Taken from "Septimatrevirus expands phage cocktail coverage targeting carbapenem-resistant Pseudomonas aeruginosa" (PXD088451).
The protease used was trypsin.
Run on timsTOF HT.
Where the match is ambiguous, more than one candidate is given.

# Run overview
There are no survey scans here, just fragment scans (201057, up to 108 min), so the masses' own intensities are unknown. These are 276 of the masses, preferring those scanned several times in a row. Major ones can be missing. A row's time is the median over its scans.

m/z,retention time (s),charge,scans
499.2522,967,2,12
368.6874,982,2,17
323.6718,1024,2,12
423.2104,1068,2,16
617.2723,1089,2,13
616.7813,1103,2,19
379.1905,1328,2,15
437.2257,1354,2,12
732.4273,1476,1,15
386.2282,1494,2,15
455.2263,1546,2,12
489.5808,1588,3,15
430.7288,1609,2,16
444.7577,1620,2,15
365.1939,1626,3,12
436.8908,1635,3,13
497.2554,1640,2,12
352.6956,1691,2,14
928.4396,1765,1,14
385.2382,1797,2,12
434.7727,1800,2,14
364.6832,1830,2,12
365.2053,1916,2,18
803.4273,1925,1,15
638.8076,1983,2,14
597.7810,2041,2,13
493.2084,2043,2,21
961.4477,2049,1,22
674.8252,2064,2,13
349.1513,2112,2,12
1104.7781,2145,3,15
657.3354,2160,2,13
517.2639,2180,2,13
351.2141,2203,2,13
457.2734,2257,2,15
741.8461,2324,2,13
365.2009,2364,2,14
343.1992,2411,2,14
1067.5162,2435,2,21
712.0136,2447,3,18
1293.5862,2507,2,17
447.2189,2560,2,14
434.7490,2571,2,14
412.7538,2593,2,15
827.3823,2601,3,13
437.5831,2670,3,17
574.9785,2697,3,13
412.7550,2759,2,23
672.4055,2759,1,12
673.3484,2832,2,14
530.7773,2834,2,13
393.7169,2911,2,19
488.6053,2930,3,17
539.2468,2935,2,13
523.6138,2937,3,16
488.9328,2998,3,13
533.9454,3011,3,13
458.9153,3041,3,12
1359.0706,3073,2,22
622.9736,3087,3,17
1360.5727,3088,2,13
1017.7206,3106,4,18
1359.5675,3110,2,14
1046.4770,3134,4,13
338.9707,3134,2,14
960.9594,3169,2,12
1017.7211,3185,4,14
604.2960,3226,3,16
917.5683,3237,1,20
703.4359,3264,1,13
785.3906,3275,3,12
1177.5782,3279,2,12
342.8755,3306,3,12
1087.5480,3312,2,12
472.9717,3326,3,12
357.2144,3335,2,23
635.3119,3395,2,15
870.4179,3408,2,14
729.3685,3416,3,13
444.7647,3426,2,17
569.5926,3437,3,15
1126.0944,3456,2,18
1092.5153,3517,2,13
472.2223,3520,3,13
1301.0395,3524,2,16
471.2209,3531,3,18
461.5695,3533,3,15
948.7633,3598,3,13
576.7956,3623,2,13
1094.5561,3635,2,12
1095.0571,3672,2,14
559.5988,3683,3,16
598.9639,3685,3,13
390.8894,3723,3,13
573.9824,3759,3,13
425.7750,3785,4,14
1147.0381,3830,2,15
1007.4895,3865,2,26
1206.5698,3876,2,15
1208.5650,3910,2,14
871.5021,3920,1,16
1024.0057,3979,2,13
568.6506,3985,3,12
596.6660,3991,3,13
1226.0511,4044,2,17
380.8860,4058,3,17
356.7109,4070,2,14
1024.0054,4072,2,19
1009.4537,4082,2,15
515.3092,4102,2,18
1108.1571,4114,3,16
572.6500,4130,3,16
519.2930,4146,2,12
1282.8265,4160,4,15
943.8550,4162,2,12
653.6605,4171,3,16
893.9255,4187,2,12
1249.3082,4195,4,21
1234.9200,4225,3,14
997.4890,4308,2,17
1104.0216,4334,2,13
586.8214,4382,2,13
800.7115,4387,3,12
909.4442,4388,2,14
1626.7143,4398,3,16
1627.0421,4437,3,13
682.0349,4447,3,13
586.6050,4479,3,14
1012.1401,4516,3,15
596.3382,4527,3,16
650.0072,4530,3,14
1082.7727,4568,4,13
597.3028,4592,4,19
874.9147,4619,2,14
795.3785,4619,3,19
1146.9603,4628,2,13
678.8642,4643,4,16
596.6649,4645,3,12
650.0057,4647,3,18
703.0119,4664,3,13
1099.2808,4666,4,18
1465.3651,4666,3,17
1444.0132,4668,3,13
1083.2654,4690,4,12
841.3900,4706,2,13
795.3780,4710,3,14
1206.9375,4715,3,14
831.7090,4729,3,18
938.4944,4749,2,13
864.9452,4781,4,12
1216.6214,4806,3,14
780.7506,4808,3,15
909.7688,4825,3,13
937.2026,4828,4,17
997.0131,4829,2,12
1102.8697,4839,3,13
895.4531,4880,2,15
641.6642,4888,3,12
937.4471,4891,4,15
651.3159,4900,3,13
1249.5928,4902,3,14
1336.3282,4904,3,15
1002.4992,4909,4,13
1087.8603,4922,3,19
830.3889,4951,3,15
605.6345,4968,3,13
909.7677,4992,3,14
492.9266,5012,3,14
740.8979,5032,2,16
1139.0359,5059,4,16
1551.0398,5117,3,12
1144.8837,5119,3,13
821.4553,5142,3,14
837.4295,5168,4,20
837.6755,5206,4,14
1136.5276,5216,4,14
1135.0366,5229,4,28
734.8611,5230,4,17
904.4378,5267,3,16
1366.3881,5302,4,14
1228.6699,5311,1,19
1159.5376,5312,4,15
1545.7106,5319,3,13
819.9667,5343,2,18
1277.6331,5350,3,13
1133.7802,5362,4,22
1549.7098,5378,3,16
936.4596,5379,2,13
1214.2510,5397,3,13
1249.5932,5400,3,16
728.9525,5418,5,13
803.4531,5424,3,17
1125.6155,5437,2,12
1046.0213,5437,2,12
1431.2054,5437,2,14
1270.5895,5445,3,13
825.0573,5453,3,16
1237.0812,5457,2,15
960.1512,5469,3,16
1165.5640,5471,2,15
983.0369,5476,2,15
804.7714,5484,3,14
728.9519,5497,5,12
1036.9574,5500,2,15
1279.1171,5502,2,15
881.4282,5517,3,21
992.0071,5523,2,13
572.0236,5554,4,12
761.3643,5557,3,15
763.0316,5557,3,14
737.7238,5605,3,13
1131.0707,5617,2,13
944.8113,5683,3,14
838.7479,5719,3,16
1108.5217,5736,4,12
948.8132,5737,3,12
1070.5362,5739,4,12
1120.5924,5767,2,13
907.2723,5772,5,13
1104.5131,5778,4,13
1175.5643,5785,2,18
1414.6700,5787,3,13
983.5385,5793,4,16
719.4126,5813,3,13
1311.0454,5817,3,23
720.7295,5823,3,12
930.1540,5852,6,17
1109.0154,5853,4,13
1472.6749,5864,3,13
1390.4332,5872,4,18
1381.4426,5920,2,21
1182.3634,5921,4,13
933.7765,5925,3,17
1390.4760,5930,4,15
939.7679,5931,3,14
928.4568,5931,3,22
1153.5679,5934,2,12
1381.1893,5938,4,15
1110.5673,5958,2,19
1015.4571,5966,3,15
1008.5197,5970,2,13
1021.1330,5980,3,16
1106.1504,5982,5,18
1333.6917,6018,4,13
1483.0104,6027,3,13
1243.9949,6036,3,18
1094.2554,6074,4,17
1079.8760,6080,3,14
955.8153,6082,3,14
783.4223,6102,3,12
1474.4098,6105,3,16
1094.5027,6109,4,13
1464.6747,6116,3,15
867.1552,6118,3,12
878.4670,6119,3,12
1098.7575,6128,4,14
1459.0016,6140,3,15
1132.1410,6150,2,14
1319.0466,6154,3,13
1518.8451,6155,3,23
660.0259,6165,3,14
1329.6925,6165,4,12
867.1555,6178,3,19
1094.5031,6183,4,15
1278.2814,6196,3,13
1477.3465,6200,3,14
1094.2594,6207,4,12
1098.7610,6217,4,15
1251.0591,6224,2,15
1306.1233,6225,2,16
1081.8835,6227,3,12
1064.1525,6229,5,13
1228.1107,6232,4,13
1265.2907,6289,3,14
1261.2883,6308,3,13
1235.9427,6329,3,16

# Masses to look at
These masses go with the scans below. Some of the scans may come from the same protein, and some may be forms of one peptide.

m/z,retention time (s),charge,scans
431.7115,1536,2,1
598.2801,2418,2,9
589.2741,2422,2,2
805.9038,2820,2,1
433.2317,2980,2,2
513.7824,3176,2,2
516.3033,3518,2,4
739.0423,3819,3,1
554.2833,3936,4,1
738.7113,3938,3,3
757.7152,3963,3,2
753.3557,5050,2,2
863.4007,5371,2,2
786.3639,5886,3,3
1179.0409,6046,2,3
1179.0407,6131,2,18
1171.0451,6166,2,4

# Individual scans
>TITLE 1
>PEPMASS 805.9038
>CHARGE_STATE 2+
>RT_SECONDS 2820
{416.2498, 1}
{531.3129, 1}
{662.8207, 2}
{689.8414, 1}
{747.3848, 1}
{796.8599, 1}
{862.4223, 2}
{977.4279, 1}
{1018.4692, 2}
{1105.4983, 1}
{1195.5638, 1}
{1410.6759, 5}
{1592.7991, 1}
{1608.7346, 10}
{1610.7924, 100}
Peaks accounted for: y5 at 531.3129; y7 +ES at 747.3848; y8 +D at 862.4223; y9 +D at 977.4279; y11 +FA at 1195.5638; y13 +SK at 1410.6759; b4 at 416.2498; parent at 1610.7924
Candidate sequences: {"SLSKFADDESPISSK": "90%"}
From: Uncharacterized protein (A0A6M4B9V7, Pseudomonas phage Epa15)

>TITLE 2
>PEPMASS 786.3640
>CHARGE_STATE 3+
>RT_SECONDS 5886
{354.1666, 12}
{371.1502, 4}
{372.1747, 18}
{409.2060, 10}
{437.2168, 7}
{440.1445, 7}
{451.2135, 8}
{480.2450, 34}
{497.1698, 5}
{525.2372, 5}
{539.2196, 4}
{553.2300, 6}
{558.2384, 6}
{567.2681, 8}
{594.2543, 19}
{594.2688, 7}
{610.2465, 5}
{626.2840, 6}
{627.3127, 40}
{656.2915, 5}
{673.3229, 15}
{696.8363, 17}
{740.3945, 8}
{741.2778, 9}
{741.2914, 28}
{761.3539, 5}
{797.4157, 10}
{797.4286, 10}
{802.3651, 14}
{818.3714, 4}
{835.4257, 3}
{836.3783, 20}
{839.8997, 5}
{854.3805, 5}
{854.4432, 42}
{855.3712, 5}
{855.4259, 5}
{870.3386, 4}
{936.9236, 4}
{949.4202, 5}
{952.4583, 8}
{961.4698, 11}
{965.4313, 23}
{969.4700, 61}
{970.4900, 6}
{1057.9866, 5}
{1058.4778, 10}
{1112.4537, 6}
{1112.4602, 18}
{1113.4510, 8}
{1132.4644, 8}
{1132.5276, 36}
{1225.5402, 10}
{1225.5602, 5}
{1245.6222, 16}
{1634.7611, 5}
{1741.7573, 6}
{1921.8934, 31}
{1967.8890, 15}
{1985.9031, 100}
Peaks accounted for: y3 +FDK at 409.2060; y4 +A at 480.2450; y5 +F at 627.3127; y6 +L at 740.3945; y7 +G at 797.4157; y8 +G at 854.4432; y9 +D at 969.4700; y10 +Y at 1132.5276; y11 +L at 1245.6222; y12(2+) +M(+15.99) at 696.8363; y13(2+) +E at 761.3539; y15 +GY at 1741.7573; y17 +PF at 1985.9031; y18(2+) +E at 1057.9866; b3 +ELE at 372.1747; b6 +PFG at 673.3229; b7 +Y at 836.3783; b8 +E at 965.4313; b9 +M(+15.99) at 1112.4602; b10 +L at 1225.5402; y9-NH3 at 952.4583; y17-CH4SO at 1921.8934; y17-H2O at 1967.8890; b3-H2O at 354.1666; b4-H2O at 451.2135; b7-H2O at 818.3714; int. GYEM(+15.99) at 497.1698; int. M(+15.99)LYD at 539.2196; int. YEM(+15.99)L at 553.2300; int. PFGYE at 594.2543; int. PFGYEM(+15.99) at 741.2914
Candidate sequences: {"ELEPFGYEM(+15.99)LYDGGLFAFDK": "99%"}
From: Uncharacterized protein (A0A6M4B9V7, Pseudomonas phage Epa15)

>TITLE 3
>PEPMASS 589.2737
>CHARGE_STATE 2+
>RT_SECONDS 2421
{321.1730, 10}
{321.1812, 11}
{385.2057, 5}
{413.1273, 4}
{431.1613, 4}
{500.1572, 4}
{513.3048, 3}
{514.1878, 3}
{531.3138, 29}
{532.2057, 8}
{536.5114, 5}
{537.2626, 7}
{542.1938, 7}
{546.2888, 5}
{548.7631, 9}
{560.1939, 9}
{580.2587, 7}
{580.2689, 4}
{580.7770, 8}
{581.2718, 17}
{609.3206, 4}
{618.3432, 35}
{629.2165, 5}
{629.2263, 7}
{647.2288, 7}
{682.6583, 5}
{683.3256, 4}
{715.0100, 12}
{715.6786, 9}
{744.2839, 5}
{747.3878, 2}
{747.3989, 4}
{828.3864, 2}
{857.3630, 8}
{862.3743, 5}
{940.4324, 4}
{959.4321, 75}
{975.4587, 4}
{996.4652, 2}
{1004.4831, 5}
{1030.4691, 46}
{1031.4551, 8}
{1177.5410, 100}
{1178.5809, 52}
Peaks accounted for: y3 +SSK at 321.1730; y5 +PI at 531.3138; y6 +S at 618.3432; y7 +E at 747.3878; y9 +D(-18.01)D at 959.4321; y10 +A at 1030.4691; b4 at 431.1613; b5 +E at 560.1939; b6 +S at 647.2288; b7 +P at 744.2839; b8 +I at 857.3630; y5-H2O at 513.3048; b5-H2O at 542.1938; b6-H2O at 629.2165; a5 at 532.2057; parent-H2O(2+) at 580.2689; parent at 1177.5410; int. SPIS at 385.2057; int. AD(-18.01)DE at 413.1273
Candidate sequences: {"FAD(-18.01)DESPISSK": "45%", "FADD(-18.01)ESPISSK": "45%"}
The doubt is over which residue is modified.
From: Uncharacterized protein (A0A6M4B9V7, Pseudomonas phage Epa15)

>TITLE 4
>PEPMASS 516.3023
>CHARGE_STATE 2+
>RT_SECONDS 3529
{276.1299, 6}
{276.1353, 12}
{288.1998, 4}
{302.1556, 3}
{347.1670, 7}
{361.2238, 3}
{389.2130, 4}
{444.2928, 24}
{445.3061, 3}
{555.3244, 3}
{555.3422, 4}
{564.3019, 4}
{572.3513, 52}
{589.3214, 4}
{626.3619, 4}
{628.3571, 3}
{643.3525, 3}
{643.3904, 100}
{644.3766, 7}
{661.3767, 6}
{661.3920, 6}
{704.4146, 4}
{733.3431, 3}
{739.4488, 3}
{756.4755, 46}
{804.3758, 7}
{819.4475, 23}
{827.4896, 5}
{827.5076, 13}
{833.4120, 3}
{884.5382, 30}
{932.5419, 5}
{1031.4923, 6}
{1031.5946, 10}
Peaks accounted for: y2 +LR at 288.1998; y4 +GV at 444.2928; y5 +Q at 572.3513; y6 +A at 643.3904; y7 +I at 756.4755; y8 +A at 827.5076; y9 +G at 884.5382; b3 +FGA at 276.1353; b4 +I at 389.2130; y5-NH3 at 555.3244; y6-NH3 at 626.3619; y7-NH3 at 739.4488; a4 at 361.2238; parent at 1031.5946
Candidate sequences: {"FGAIAQGVLR": "99%"}

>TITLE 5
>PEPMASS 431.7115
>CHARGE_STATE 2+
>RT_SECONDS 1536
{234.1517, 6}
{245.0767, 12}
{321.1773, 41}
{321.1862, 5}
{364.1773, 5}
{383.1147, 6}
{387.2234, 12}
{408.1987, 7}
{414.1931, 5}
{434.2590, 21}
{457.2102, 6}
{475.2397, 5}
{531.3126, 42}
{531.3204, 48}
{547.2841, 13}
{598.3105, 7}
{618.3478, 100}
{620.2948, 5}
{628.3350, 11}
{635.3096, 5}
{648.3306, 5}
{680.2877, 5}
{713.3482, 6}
Peaks accounted for: y3 +SSK at 321.1773; y4 +I at 434.2590; y5 +P at 531.3126; y6 +S at 618.3478; b2 +DE at 245.0767
Candidate sequences: {"DESPISSK": "99%"}
From: Uncharacterized protein (A0A6M4B9V7, Pseudomonas phage Epa15)

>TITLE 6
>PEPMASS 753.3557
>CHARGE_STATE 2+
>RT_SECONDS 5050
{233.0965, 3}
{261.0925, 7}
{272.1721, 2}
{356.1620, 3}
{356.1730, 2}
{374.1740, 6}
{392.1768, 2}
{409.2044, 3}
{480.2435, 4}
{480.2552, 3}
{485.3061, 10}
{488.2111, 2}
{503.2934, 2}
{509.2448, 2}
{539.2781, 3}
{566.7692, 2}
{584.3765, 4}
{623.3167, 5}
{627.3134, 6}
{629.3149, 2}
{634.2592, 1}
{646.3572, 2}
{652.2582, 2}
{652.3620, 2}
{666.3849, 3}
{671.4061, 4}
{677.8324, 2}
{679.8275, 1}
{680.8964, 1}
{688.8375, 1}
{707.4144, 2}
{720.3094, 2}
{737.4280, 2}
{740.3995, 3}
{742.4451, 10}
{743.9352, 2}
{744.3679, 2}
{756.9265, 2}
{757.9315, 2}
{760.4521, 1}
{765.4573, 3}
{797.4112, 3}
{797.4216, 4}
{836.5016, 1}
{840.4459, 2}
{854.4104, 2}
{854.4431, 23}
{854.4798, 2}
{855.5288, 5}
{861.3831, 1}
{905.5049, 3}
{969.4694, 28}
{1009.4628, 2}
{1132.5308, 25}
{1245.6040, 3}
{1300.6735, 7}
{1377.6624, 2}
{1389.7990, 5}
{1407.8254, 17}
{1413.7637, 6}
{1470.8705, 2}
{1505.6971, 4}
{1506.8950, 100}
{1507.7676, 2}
Against scan 2, the neutral mass is about 851.37 Da lighter. The peaks in common include that scan's y4, y5, y6, y7, y8, y9, y10 and y11. Moved by the same mass: that scan's b9 to 261.0925 (b2 here), b10 to 374.1740 (b3 here).
Peaks accounted for: y3 +FDK at 409.2044; y4 +A at 480.2435; y5 +F at 627.3134; y6 +L at 740.3995; y7 +G at 797.4216; y8 +G at 854.4431; y9 +D at 969.4694; y10 +Y at 1132.5308; y10(2+) at 566.7692; y11 +L at 1245.6040; y11(2+) at 623.3167; y12(2+) +M at 688.8375; b2 +EM at 261.0925; b3 +L at 374.1740; b5 +YD at 652.2582; y3-NH3 at 392.1768; y12-H2O(2+) at 679.8275; b3-H2O at 356.1620; b5-H2O at 634.2592; b8-H2O at 861.3831; a2 at 233.0965; parent at 1505.6971
Candidate sequences: {"EMLYDGGLFAFDK": "99%"}
From: Uncharacterized protein (A0A6M4B9V7, Pseudomonas phage Epa15)

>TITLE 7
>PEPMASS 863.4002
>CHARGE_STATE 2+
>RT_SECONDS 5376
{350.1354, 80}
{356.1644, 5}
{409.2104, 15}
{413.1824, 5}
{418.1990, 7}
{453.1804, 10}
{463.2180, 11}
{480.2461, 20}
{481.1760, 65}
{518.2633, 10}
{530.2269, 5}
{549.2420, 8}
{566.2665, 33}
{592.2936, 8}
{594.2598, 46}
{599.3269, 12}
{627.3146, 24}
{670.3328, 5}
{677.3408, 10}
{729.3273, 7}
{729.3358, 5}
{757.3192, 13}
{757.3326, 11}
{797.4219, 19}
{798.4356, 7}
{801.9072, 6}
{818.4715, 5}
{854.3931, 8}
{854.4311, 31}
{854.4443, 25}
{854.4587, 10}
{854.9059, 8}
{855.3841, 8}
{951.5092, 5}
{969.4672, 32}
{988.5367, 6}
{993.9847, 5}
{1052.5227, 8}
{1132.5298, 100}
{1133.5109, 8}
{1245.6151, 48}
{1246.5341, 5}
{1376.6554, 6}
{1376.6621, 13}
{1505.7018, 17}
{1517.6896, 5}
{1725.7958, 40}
Relative to scan 6, the neutral mass is about 220.09 Da heavier. Recurring here: that scan's y3, y4, y5, y7, y8, y9, y10 and y11. Moved by the same mass: that scan's b2 to 481.1760 (b4 here), b3 to 594.2598 (b5 here).
Peaks accounted for: y3 +FDK at 409.2104; y4 +A at 480.2461; y5 +F at 627.3146; y7 +GL at 797.4219; y8 +G at 854.4443; y9 +D at 969.4672; y10 +Y at 1132.5298; y11 +L at 1245.6151; y12 +M at 1376.6554; y13 +E at 1505.7018; b3 +GYE at 350.1354; b4 +M at 481.1760; b5 +L at 594.2598; b6 +Y at 757.3192; b11 at 1246.5341; y4-NH3 at 463.2180; a4 at 453.1804; a5 at 566.2665; a6 at 729.3273; parent-H2O(2+) at 854.3931; parent at 1725.7958
Candidate sequences: {"GYEMLYDGGLFAFDK": "99%"}
From: Uncharacterized protein (A0A6M4B9V7, Pseudomonas phage Epa15)

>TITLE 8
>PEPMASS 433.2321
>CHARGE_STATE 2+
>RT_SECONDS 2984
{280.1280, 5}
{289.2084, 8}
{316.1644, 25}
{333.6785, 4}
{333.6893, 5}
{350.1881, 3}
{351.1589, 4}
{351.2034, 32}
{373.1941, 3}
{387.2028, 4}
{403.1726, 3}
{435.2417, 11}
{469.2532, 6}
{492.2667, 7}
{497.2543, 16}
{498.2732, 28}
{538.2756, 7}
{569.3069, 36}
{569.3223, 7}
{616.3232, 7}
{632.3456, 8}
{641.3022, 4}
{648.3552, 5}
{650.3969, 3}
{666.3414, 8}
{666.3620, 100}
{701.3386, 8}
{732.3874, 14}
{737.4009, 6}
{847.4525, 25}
Peaks accounted for: y3 +FGK at 351.2034; y4 +F at 498.2732; y5 +A at 569.3069; y6 +P at 666.3620; y7 +A at 737.4009; b3-NH3 at 280.1280; b5-H2O at 497.2543; b7-H2O at 701.3386; int. PAF at 316.1644; int. APAF at 387.2028
Candidate sequences: {"QAPAFFGK": "98%"}

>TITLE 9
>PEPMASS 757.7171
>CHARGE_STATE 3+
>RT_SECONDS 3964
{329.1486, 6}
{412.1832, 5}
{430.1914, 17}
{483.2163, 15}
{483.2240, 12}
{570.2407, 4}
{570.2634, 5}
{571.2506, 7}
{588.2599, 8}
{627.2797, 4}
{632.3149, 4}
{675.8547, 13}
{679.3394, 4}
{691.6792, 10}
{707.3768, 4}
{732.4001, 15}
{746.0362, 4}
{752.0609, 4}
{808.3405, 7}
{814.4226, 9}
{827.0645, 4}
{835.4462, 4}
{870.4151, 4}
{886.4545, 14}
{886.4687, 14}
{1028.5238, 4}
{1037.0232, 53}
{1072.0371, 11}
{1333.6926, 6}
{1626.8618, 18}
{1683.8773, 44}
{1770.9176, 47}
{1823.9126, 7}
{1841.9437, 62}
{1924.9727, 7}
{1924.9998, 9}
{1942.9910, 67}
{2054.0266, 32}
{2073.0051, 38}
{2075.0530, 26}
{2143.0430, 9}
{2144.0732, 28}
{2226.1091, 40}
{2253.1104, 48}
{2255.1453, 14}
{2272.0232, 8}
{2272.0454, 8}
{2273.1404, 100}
Peaks accounted for: y6 at 707.3768; y7 +Q at 835.4462; y11(2+) at 675.8547; y12(2+) +I at 732.4001; y13 +Y at 1626.8618; y14 +G at 1683.8773; y15 +S at 1770.9176; y16 +A at 1841.9437; y17 +T at 1942.9910; y19 +AE at 2143.0430; y19(2+) at 1072.0371; b3 +(+57.02)-AAE at 329.1486; b4 +T at 430.1914; b6 +AS at 588.2599; b8 +GY at 808.3405; y11-NH3 at 1333.6926; y16-H2O at 1823.9126; y17-H2O at 1924.9727; y18-H2O at 2054.0266; b4-H2O at 412.1832; b5-H2O at 483.2163; b6-H2O at 570.2407; b7-H2O at 627.2797
Candidate sequences: {"(+57.02)-AAETASGYIQHHLQNLTFGR": "85%", "other": "15%"}

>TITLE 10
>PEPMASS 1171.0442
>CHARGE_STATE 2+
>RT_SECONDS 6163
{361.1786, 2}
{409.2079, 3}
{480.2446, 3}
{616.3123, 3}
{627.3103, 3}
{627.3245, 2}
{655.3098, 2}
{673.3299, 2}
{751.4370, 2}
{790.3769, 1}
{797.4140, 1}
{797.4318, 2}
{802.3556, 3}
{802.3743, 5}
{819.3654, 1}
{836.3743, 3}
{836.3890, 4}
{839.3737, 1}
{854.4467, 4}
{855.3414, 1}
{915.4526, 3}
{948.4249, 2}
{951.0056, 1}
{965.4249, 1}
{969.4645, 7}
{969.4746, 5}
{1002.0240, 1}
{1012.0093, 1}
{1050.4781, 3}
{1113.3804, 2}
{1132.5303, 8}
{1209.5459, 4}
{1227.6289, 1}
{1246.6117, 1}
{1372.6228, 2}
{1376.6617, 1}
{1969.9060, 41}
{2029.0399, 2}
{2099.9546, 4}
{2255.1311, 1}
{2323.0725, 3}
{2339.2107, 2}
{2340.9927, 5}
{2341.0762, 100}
Compared with scan 2, the neutral mass is about 16.00 Da lighter. Recurring here: that scan's b8, y3, y4, y5, y7, y8, y9 and y10. Shifted by that mass: scan 2's b10 to 1209.5459, y17 to 1969.9060.
Peaks accounted for: y3 +FDK at 409.2079; y4 +A at 480.2446; y5 +F at 627.3103; y7 +GL at 797.4140; y8 +G at 854.4467; y9 +D at 969.4645; y10 +Y at 1132.5303; y12 +ML at 1376.6617; y17 at 1969.9060; b6 at 673.3299; b7 +Y at 836.3890; b8 +E at 965.4249; b10 +ML at 1209.5459; b11 +Y at 1372.6228; y11-H2O at 1227.6289; b6-H2O at 655.3098; parent at 2341.0762
Candidate sequences: {"ELEPFGYEMLYDGGLFAFDK": "99%"}
From: Uncharacterized protein (A0A6M4B9V7, Pseudomonas phage Epa15)

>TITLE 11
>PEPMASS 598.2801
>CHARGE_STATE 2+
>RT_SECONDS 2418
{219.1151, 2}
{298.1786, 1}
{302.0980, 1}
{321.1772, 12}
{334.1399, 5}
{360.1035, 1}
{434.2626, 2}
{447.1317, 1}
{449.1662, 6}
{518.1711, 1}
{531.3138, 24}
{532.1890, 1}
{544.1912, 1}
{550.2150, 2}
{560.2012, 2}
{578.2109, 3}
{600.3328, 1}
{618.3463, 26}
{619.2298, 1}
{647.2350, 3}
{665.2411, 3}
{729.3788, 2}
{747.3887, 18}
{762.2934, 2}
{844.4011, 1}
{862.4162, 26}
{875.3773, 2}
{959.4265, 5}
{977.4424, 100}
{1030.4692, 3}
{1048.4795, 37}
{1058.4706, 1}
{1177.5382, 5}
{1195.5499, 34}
Against scan 5, this peptide measures about 333.14 Da heavier. The peaks in common include scan 5's y3, y4, y5 and y6. Moved by the same mass: that scan's b2 to 578.2109 (b5 here).
Peaks accounted for: y3 +SSK at 321.1772; y4 +I at 434.2626; y5 +P at 531.3138; y6 +S at 618.3463; y7 +E at 747.3887; y8 +D at 862.4162; y9 +D at 977.4424; y10 +A at 1048.4795; b2 +FA at 219.1151; b3 +D at 334.1399; b4 +D at 449.1662; b5 +E at 578.2109; b6 +S at 665.2411; b7 +P at 762.2934; b8 +I at 875.3773; y6-H2O at 600.3328; y7-H2O at 729.3788; y8-H2O at 844.4011; y9-H2O at 959.4265; y10-H2O at 1030.4692; b5-H2O at 560.2012; b6-H2O at 647.2350; a5 at 550.2150; parent at 1195.5499; int. SPI at 298.1786; int. ADD at 302.0980; int. DDE at 360.1035
Candidate sequences: {"FADDESPISSK": "99%"}
From: Uncharacterized protein (A0A6M4B9V7, Pseudomonas phage Epa15)

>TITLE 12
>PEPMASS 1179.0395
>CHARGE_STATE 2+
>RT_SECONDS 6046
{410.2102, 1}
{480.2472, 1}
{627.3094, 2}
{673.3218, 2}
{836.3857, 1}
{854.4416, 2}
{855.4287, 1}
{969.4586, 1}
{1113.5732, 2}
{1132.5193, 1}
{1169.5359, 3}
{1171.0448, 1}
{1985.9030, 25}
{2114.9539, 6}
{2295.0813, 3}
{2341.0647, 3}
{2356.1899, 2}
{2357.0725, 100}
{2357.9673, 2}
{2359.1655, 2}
Same neutral mass as scan 2, at another charge, but 3 min later. Shared peaks include scan 2's b6, b7, y4, y5, y8, y9, y10 and y17.
Peaks accounted for: y4 at 480.2472; y5 +F at 627.3094; y8 +GGL at 854.4416; y9 +D at 969.4586; y10 +Y at 1132.5193; y17 at 1985.9030; y18 +E at 2114.9539; b6 at 673.3218; b7 +Y at 836.3857; parent at 2357.0725
Candidate sequences: {"ELEPFGYEM(+15.99)LYDGGLFAFDK": "90%"}
From: Uncharacterized protein (A0A6M4B9V7, Pseudomonas phage Epa15)

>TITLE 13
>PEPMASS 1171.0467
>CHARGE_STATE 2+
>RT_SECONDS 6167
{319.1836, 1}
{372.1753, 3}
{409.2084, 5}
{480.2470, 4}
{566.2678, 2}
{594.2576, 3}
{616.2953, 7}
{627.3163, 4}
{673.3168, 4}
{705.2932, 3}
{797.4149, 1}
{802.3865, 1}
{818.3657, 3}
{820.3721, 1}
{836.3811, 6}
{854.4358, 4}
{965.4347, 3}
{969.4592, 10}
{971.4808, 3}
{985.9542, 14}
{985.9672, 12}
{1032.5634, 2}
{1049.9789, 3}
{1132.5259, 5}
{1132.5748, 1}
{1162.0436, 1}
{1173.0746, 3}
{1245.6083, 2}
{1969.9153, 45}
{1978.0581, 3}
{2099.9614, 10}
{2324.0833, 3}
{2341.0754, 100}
The same precursor as scan 10 and at about the same time. Recurring here: that scan's y3, y4, y5, y7, y8, y9, y10 and y17.
Peaks accounted for: y3 +FDK at 409.2084; y4 +A at 480.2470; y5 +F at 627.3163; y7 +GL at 797.4149; y8 +G at 854.4358; y9 +D at 969.4592; y10 +Y at 1132.5259; y11 +L at 1245.6083; y17 at 1969.9153; y18(2+) +E at 1049.9789; b3 +ELE at 372.1753; b5 +PF at 616.2953; b6 +G at 673.3168; b7 +Y at 836.3811; b8 +E at 965.4347; b7-H2O at 818.3657; parent-H2O(2+) at 1162.0436; parent at 2341.0754; int. PFGYE at 594.2576
Candidate sequences: {"ELEPFGYEMLYDGGLFAFDK": "99%"}
From: Uncharacterized protein (A0A6M4B9V7, Pseudomonas phage Epa15)

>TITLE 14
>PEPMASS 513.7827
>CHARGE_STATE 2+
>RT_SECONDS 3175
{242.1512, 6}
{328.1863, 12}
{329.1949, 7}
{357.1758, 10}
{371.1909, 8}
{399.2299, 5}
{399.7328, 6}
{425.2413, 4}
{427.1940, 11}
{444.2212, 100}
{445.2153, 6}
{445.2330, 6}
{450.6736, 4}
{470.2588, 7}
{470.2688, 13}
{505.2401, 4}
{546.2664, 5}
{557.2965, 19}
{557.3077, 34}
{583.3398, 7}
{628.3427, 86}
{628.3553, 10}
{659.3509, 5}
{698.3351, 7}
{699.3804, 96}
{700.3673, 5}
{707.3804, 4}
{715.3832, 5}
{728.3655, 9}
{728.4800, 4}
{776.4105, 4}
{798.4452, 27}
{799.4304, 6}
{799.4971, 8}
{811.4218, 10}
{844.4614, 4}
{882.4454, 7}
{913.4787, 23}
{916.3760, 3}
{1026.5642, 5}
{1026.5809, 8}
Peaks accounted for: y4 at 444.2212; y5 +L at 557.3077; y6 +A at 628.3427; y7 +A at 699.3804; y8 +V at 798.4452; y8(2+) at 399.7328; y9 +D at 913.4787; b3 +LDV at 328.1863; b4 +A at 399.2299; b5 +A at 470.2588; b6 +L at 583.3398; y4-NH3 at 427.1940; parent at 1026.5642; int. VAA at 242.1512; int. DVAA at 357.1758
Candidate sequences: {"LDVAALPGDR": "99%"}

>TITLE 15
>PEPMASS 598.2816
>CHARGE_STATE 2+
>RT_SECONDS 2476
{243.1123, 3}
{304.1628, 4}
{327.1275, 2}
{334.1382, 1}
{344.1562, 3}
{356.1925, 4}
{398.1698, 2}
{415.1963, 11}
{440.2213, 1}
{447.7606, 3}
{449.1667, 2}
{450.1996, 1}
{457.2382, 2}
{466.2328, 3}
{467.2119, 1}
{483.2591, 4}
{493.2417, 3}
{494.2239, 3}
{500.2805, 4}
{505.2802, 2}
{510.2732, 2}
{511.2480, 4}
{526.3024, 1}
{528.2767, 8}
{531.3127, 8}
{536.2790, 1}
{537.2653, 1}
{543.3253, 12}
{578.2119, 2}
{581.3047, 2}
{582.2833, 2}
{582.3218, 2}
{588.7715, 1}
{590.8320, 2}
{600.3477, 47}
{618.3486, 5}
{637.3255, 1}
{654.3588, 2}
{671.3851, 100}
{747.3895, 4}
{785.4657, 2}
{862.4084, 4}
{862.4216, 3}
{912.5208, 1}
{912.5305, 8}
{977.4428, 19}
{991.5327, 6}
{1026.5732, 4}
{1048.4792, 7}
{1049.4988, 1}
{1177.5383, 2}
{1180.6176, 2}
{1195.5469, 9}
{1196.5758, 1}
The same precursor as scan 11. Shared peaks include that scan's b4, b5, y5, y6, y7, y8, y9 and y10.
Peaks accounted for: y5 at 531.3127; y6 +S at 618.3486; y7 +E at 747.3895; y8 +D at 862.4216; y9 +D at 977.4428; y10 +A at 1048.4792; b3 +FAD at 334.1382; b4 +D at 449.1667; b5 +E at 578.2119; parent at 1195.5469
Candidate sequences: {"FADDESPISSK": "99%"}
From: Uncharacterized protein (A0A6M4B9V7, Pseudomonas phage Epa15)

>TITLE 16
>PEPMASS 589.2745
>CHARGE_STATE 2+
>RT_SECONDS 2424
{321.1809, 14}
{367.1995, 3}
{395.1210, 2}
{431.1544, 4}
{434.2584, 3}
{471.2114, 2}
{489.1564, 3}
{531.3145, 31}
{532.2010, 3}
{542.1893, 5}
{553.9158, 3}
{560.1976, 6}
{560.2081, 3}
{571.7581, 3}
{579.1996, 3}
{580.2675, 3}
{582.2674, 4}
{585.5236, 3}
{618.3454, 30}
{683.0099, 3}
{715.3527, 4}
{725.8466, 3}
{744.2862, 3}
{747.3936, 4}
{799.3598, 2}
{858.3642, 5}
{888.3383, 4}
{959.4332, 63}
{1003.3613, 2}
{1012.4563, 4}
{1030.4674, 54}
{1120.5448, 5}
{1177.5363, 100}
Peaks accounted for: y3 +SSK at 321.1809; y4 +I at 434.2584; y5 +P at 531.3145; y6 +S at 618.3454; y7 +E at 747.3936; y9 +D(-18.01)D at 959.4332; y10 +A at 1030.4674; b4 at 431.1544; b5 +E at 560.1976; b7 +SP at 744.2862; y9-H2O(2+) at 471.2114; y10-H2O at 1012.4563; b5-H2O at 542.1893; a5 at 532.2010; parent-H2O(2+) at 580.2675; parent at 1177.5363
Candidate sequences: {"FAD(-18.01)DESPISSK": "45%", "FADD(-18.01)ESPISSK": "45%"}
The doubt is over which residue is modified.
From: Uncharacterized protein (A0A6M4B9V7, Pseudomonas phage Epa15)

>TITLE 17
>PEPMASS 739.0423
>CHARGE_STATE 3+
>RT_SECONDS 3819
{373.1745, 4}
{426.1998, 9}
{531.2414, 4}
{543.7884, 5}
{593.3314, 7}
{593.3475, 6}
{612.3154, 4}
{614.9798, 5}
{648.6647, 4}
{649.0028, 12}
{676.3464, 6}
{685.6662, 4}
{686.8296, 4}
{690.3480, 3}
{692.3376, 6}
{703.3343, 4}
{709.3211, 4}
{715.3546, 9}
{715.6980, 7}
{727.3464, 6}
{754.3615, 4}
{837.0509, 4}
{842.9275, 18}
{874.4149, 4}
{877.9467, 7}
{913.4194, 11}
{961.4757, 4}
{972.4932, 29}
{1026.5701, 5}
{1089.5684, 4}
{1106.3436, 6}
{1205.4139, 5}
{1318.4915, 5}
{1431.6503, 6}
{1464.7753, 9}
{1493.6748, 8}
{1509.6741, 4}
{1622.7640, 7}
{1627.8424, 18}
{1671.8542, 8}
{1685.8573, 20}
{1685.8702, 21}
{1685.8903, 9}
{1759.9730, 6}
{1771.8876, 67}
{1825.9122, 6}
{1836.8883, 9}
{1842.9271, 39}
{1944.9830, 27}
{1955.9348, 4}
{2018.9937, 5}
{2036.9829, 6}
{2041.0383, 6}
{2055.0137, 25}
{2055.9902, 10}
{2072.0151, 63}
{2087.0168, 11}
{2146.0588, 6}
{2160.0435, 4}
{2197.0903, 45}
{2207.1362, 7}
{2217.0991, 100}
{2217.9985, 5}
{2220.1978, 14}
Peaks accounted for: y5 at 593.3475; y9(2+) at 543.7884; y10(2+) +H at 612.3154; y11(2+) +Q at 676.3464; y12 +I at 1464.7753; y13 +Y at 1627.8424; y14(2+) +G at 842.9275; y15 +S at 1771.8876; y16 +A at 1842.9271; y17(2+) +T at 972.4932; y17(3+) at 648.6647; y19(3+) +AE at 715.3546; b4 at 373.1745; b6 +AS at 531.2414; b13(2+) at 690.3480; b14(2+) +Q at 754.3615; b15 +N(+0.98) at 1622.7640; b17 +LT at 1836.8883; y15-NH3(2+) at 877.9467; y16-NH3 at 1825.9122; y18-H2O at 2055.0137; y18-NH3 at 2055.9902; b5-H2O at 426.1998
Candidate sequences: {"AAETASGYIQHHLQN(+0.98)LTFGR": "90%", "AAETASGYIQHHLQ(+0.98)NLTFGR": "5%"}
The doubt is over which residue is modified.

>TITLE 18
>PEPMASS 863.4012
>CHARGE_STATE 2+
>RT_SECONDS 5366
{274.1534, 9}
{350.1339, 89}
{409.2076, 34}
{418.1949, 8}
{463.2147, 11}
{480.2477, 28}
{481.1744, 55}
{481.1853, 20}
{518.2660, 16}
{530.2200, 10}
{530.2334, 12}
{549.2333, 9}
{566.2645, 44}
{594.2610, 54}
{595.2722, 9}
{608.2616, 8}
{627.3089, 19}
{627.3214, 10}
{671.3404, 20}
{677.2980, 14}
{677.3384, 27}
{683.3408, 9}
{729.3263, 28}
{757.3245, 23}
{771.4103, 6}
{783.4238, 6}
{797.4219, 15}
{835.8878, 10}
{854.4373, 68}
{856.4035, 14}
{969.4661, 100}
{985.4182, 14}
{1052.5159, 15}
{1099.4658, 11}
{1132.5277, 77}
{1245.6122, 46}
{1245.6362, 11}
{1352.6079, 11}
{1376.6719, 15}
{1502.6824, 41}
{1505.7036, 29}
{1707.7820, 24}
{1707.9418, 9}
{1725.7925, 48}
The same precursor as scan 7 and at about the same time. Recurring here: that scan's y5, y7, y8, y9, y10, y11, y12 and y13.
Peaks accounted for: y3 +FDK at 409.2076; y4 +A at 480.2477; y5 +F at 627.3089; y7 +GL at 797.4219; y8 +G at 854.4373; y9 +D at 969.4661; y10 +Y at 1132.5277; y11 +L at 1245.6122; y12 +M at 1376.6719; y13 +E at 1505.7036; b3 +GYE at 350.1339; b4 +M at 481.1744; b5 +L at 594.2610; b6 +Y at 757.3245; b10 at 1099.4658; y4-NH3 at 463.2147; a5 at 566.2645; a6 at 729.3263
Candidate sequences: {"GYEMLYDGGLFAFDK": "99%"}
From: Uncharacterized protein (A0A6M4B9V7, Pseudomonas phage Epa15)

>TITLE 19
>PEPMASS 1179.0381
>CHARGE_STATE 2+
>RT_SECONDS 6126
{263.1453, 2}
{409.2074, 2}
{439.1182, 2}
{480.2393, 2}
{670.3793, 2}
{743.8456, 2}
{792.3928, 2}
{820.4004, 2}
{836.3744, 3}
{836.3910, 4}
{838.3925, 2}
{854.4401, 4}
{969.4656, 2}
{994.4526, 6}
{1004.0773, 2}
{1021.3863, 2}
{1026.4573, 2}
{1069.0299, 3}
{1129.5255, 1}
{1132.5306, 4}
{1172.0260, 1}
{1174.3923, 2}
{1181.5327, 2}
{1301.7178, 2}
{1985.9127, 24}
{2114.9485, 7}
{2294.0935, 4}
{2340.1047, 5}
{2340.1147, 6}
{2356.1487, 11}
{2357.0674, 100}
Same precursor as scan 12. Shared peaks include scan 12's b7, y4, y8, y9, y10, y17 and y18.
Peaks accounted for: y3 +FDK at 409.2074; y4 +A at 480.2393; y8 at 854.4401; y9 +D at 969.4656; y10 +Y at 1132.5306; y17 at 1985.9127; y18 +E at 2114.9485; b7 at 836.3744; parent at 2357.0674
Candidate sequences: {"ELEPFGYEM(+15.99)LYDGGLFAFDK": "90%"}
From: Uncharacterized protein (A0A6M4B9V7, Pseudomonas phage Epa15)

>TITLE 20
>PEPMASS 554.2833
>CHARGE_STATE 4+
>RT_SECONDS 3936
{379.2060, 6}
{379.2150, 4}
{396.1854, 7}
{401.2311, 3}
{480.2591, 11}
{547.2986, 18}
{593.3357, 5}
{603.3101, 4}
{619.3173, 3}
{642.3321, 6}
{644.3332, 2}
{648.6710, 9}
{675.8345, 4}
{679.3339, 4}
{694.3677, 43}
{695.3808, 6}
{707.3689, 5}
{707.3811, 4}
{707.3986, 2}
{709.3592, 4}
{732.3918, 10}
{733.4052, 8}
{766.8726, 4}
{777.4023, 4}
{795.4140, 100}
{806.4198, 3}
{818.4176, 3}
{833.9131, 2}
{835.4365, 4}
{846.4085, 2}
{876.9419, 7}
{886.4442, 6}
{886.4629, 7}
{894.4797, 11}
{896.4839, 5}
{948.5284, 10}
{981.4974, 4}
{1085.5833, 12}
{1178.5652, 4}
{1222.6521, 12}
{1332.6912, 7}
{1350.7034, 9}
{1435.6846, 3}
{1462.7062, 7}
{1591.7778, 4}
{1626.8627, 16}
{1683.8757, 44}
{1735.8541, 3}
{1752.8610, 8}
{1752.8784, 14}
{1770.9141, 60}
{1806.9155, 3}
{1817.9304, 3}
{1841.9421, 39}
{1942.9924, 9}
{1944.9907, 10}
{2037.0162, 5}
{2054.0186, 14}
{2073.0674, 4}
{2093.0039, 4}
Compared with scan 9, this peptide measures about 57.03 Da lighter. Recurring here: that scan's y6, y7, y12(2+), y13, y14, y15, y16 and y17.
Peaks accounted for: y3 +FGR at 379.2060; y4 +T at 480.2591; y5 +L at 593.3357; y6 +N at 707.3811; y7 +Q at 835.4365; y8 +L at 948.5284; y9 +H at 1085.5833; y10 +H at 1222.6521; y11 +Q at 1350.7034; y12(2+) +I at 732.3918; y13 +Y at 1626.8627; y14 +G at 1683.8757; y15 +S at 1770.9141; y16 +A at 1841.9421; y17 +T at 1942.9924; y7-NH3 at 818.4176; y10-NH3(2+) at 603.3101; y11-H2O at 1332.6912; y14-NH3(2+) at 833.9131; y15-H2O at 1752.8784; y15-H2O(2+) at 876.9419; y18-H2O at 2054.0186; b9-H2O at 846.4085
Candidate sequences: {"AAETASGYIQHHLQNLTFGR": "99%"}

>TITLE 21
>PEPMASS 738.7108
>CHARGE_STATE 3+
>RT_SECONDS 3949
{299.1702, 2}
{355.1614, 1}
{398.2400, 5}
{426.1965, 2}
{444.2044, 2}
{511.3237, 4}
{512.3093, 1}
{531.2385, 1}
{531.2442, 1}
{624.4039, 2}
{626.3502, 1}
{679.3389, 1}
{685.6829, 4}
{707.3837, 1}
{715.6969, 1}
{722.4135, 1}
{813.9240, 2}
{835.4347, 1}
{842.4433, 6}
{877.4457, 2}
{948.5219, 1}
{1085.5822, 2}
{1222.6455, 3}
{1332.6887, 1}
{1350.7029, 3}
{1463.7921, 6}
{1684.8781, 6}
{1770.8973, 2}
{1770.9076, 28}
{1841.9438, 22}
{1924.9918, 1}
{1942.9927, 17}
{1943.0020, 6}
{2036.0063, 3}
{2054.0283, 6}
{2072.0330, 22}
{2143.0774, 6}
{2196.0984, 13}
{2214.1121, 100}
The same neutral mass as scan 20, at another charge and at about the same time. Shared peaks include scan 20's y7, y8, y9, y10, y11, y15, y16 and y17.
Peaks accounted for: y6 at 707.3837; y7 +Q at 835.4347; y8 +L at 948.5219; y9 +H at 1085.5822; y10 +H at 1222.6455; y11 +Q at 1350.7029; y12 +I at 1463.7921; y13(2+) +Y at 813.9240; y14(2+) +G at 842.4433; y15 +S at 1770.9076; y16 +A at 1841.9438; y17 +T at 1942.9927; y18 +E at 2072.0330; y19 +A at 2143.0774; b5 at 444.2044; b6 +S at 531.2385; y11-H2O at 1332.6887; y15-NH3(2+) at 877.4457; y17-H2O at 1924.9918; y18-H2O at 2054.0283; b4-H2O at 355.1614; b5-H2O at 426.1965; parent at 2214.1121
Candidate sequences: {"AAETASGYIQHHLQNLTFGR": "99%"}

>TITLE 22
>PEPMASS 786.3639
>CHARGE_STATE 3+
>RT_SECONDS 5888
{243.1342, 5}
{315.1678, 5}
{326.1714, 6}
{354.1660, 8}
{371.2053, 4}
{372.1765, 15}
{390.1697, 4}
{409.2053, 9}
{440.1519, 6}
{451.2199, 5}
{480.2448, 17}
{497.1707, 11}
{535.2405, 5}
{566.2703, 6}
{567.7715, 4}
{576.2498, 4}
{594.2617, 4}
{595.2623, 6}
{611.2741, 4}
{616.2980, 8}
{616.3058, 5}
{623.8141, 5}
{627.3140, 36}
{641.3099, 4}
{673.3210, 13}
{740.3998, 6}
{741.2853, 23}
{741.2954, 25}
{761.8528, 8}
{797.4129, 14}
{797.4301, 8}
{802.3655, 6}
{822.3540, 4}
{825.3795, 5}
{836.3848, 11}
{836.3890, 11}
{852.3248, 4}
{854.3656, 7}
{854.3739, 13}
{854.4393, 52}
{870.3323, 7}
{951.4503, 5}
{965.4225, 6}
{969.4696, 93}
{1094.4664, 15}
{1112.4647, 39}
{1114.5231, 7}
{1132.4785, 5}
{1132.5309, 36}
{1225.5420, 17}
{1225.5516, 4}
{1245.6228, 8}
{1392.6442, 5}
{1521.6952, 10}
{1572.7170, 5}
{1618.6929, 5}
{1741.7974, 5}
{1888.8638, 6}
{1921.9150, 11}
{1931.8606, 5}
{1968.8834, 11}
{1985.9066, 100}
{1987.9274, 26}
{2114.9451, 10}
The same precursor as scan 2 and at about the same time. Shared peaks include scan 2's y5, y6, y7, y8, y9, y10, y11 and y17.
Peaks accounted for: y3 +FDK at 409.2053; y4 +A at 480.2448; y5 +F at 627.3140; y6 +L at 740.3998; y7 +G at 797.4129; y8 +G at 854.4393; y9 +D at 969.4696; y10 +Y at 1132.5309; y11 +L at 1245.6228; y12 +M(+15.99) at 1392.6442; y13 +E at 1521.6952; y15 +GY at 1741.7974; y16 +F at 1888.8638; y17 +P at 1985.9066; y18 +E at 2114.9451; y19(2+) +L at 1114.5231; b2 +EL at 243.1342; b3 +E at 372.1765; b5 +PF at 616.2980; b6 +G at 673.3210; b7 +Y at 836.3848; b8 +E at 965.4225; b9 +M(+15.99) at 1112.4647; b10 +L at 1225.5420; y9-H2O at 951.4503; y17-CH4SO at 1921.9150; y17-NH3 at 1968.8834; b3-H2O at 354.1660; b4-H2O at 451.2199; b9-H2O at 1094.4664; int. EM(+15.99)L at 390.1697; int. YEM(+15.99) at 440.1519; int. GYEM(+15.99) at 497.1707; int. PFGYEM(+15.99) at 741.2954
Candidate sequences: {"ELEPFGYEM(+15.99)LYDGGLFAFDK": "99%"}
From: Uncharacterized protein (A0A6M4B9V7, Pseudomonas phage Epa15)

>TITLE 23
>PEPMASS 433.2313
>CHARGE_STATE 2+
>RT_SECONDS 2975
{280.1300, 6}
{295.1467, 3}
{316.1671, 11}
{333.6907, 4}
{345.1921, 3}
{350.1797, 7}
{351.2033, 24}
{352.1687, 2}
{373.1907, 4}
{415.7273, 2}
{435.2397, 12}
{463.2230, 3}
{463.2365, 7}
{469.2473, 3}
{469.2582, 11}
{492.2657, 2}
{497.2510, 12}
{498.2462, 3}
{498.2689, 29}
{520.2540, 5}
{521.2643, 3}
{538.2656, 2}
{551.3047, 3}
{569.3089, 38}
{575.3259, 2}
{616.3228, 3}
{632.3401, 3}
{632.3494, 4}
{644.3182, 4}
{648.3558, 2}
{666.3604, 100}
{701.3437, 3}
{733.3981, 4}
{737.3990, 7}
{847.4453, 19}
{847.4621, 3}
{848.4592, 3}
The same precursor as scan 8 and at about the same time. Recurring here: scan 8's y3, y4, y5, y6 and y7.
Peaks accounted for: y3 +FGK at 351.2033; y4 +F at 498.2689; y5 +A at 569.3089; y6 +P at 666.3604; y7 +A at 737.3990; b3-NH3 at 280.1300; b4-H2O at 350.1797; b5-H2O at 497.2510; b6-H2O at 644.3182; b7-H2O at 701.3437; int. FF at 295.1467; int. PAF at 316.1671; int. FFG at 352.1687; int. PAFF at 463.2365; int. PAFFG at 520.2540
Candidate sequences: {"QAPAFFGK": "98%"}

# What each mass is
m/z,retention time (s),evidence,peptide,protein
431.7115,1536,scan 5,DESPISSK,Uncharacterized protein (A0A6M4B9V7)
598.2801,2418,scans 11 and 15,FADDESPISSK,Uncharacterized protein (A0A6M4B9V7)
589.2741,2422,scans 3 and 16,FAD(-18.01)DESPISSK (site uncertain),Uncharacterized protein (A0A6M4B9V7)
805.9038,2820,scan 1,SLSKFADDESPISSK,Uncharacterized protein (A0A6M4B9V7)
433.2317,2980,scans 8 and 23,QAPAFFGK,-
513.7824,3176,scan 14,LDVAALPGDR,-
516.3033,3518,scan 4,FGAIAQGVLR,-
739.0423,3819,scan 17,AAETASGYIQHHLQN(+0.98)LTFGR (site uncertain),-
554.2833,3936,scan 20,AAETASGYIQHHLQNLTFGR,-
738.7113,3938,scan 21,AAETASGYIQHHLQNLTFGR,-
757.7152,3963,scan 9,(+57.02)-AAETASGYIQHHLQNLTFGR,-
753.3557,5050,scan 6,EMLYDGGLFAFDK,Uncharacterized protein (A0A6M4B9V7)
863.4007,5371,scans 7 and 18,GYEMLYDGGLFAFDK,Uncharacterized protein (A0A6M4B9V7)
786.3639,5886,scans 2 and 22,ELEPFGYEM(+15.99)LYDGGLFAFDK,Uncharacterized protein (A0A6M4B9V7)
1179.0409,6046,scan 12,ELEPFGYEM(+15.99)LYDGGLFAFDK,Uncharacterized protein (A0A6M4B9V7)
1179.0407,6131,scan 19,ELEPFGYEM(+15.99)LYDGGLFAFDK,Uncharacterized protein (A0A6M4B9V7)
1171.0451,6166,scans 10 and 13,ELEPFGYEMLYDGGLFAFDK,Uncharacterized protein (A0A6M4B9V7)

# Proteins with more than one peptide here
- Scans 1, 2, 3, 5, 6, 7, 10, 11, 12, 13, 15, 16, 18, 19 and 22: 6 peptides of Uncharacterized protein (A0A6M4B9V7, Pseudomonas phage Epa15). These scans cover residues 24-58 of its 167 residues.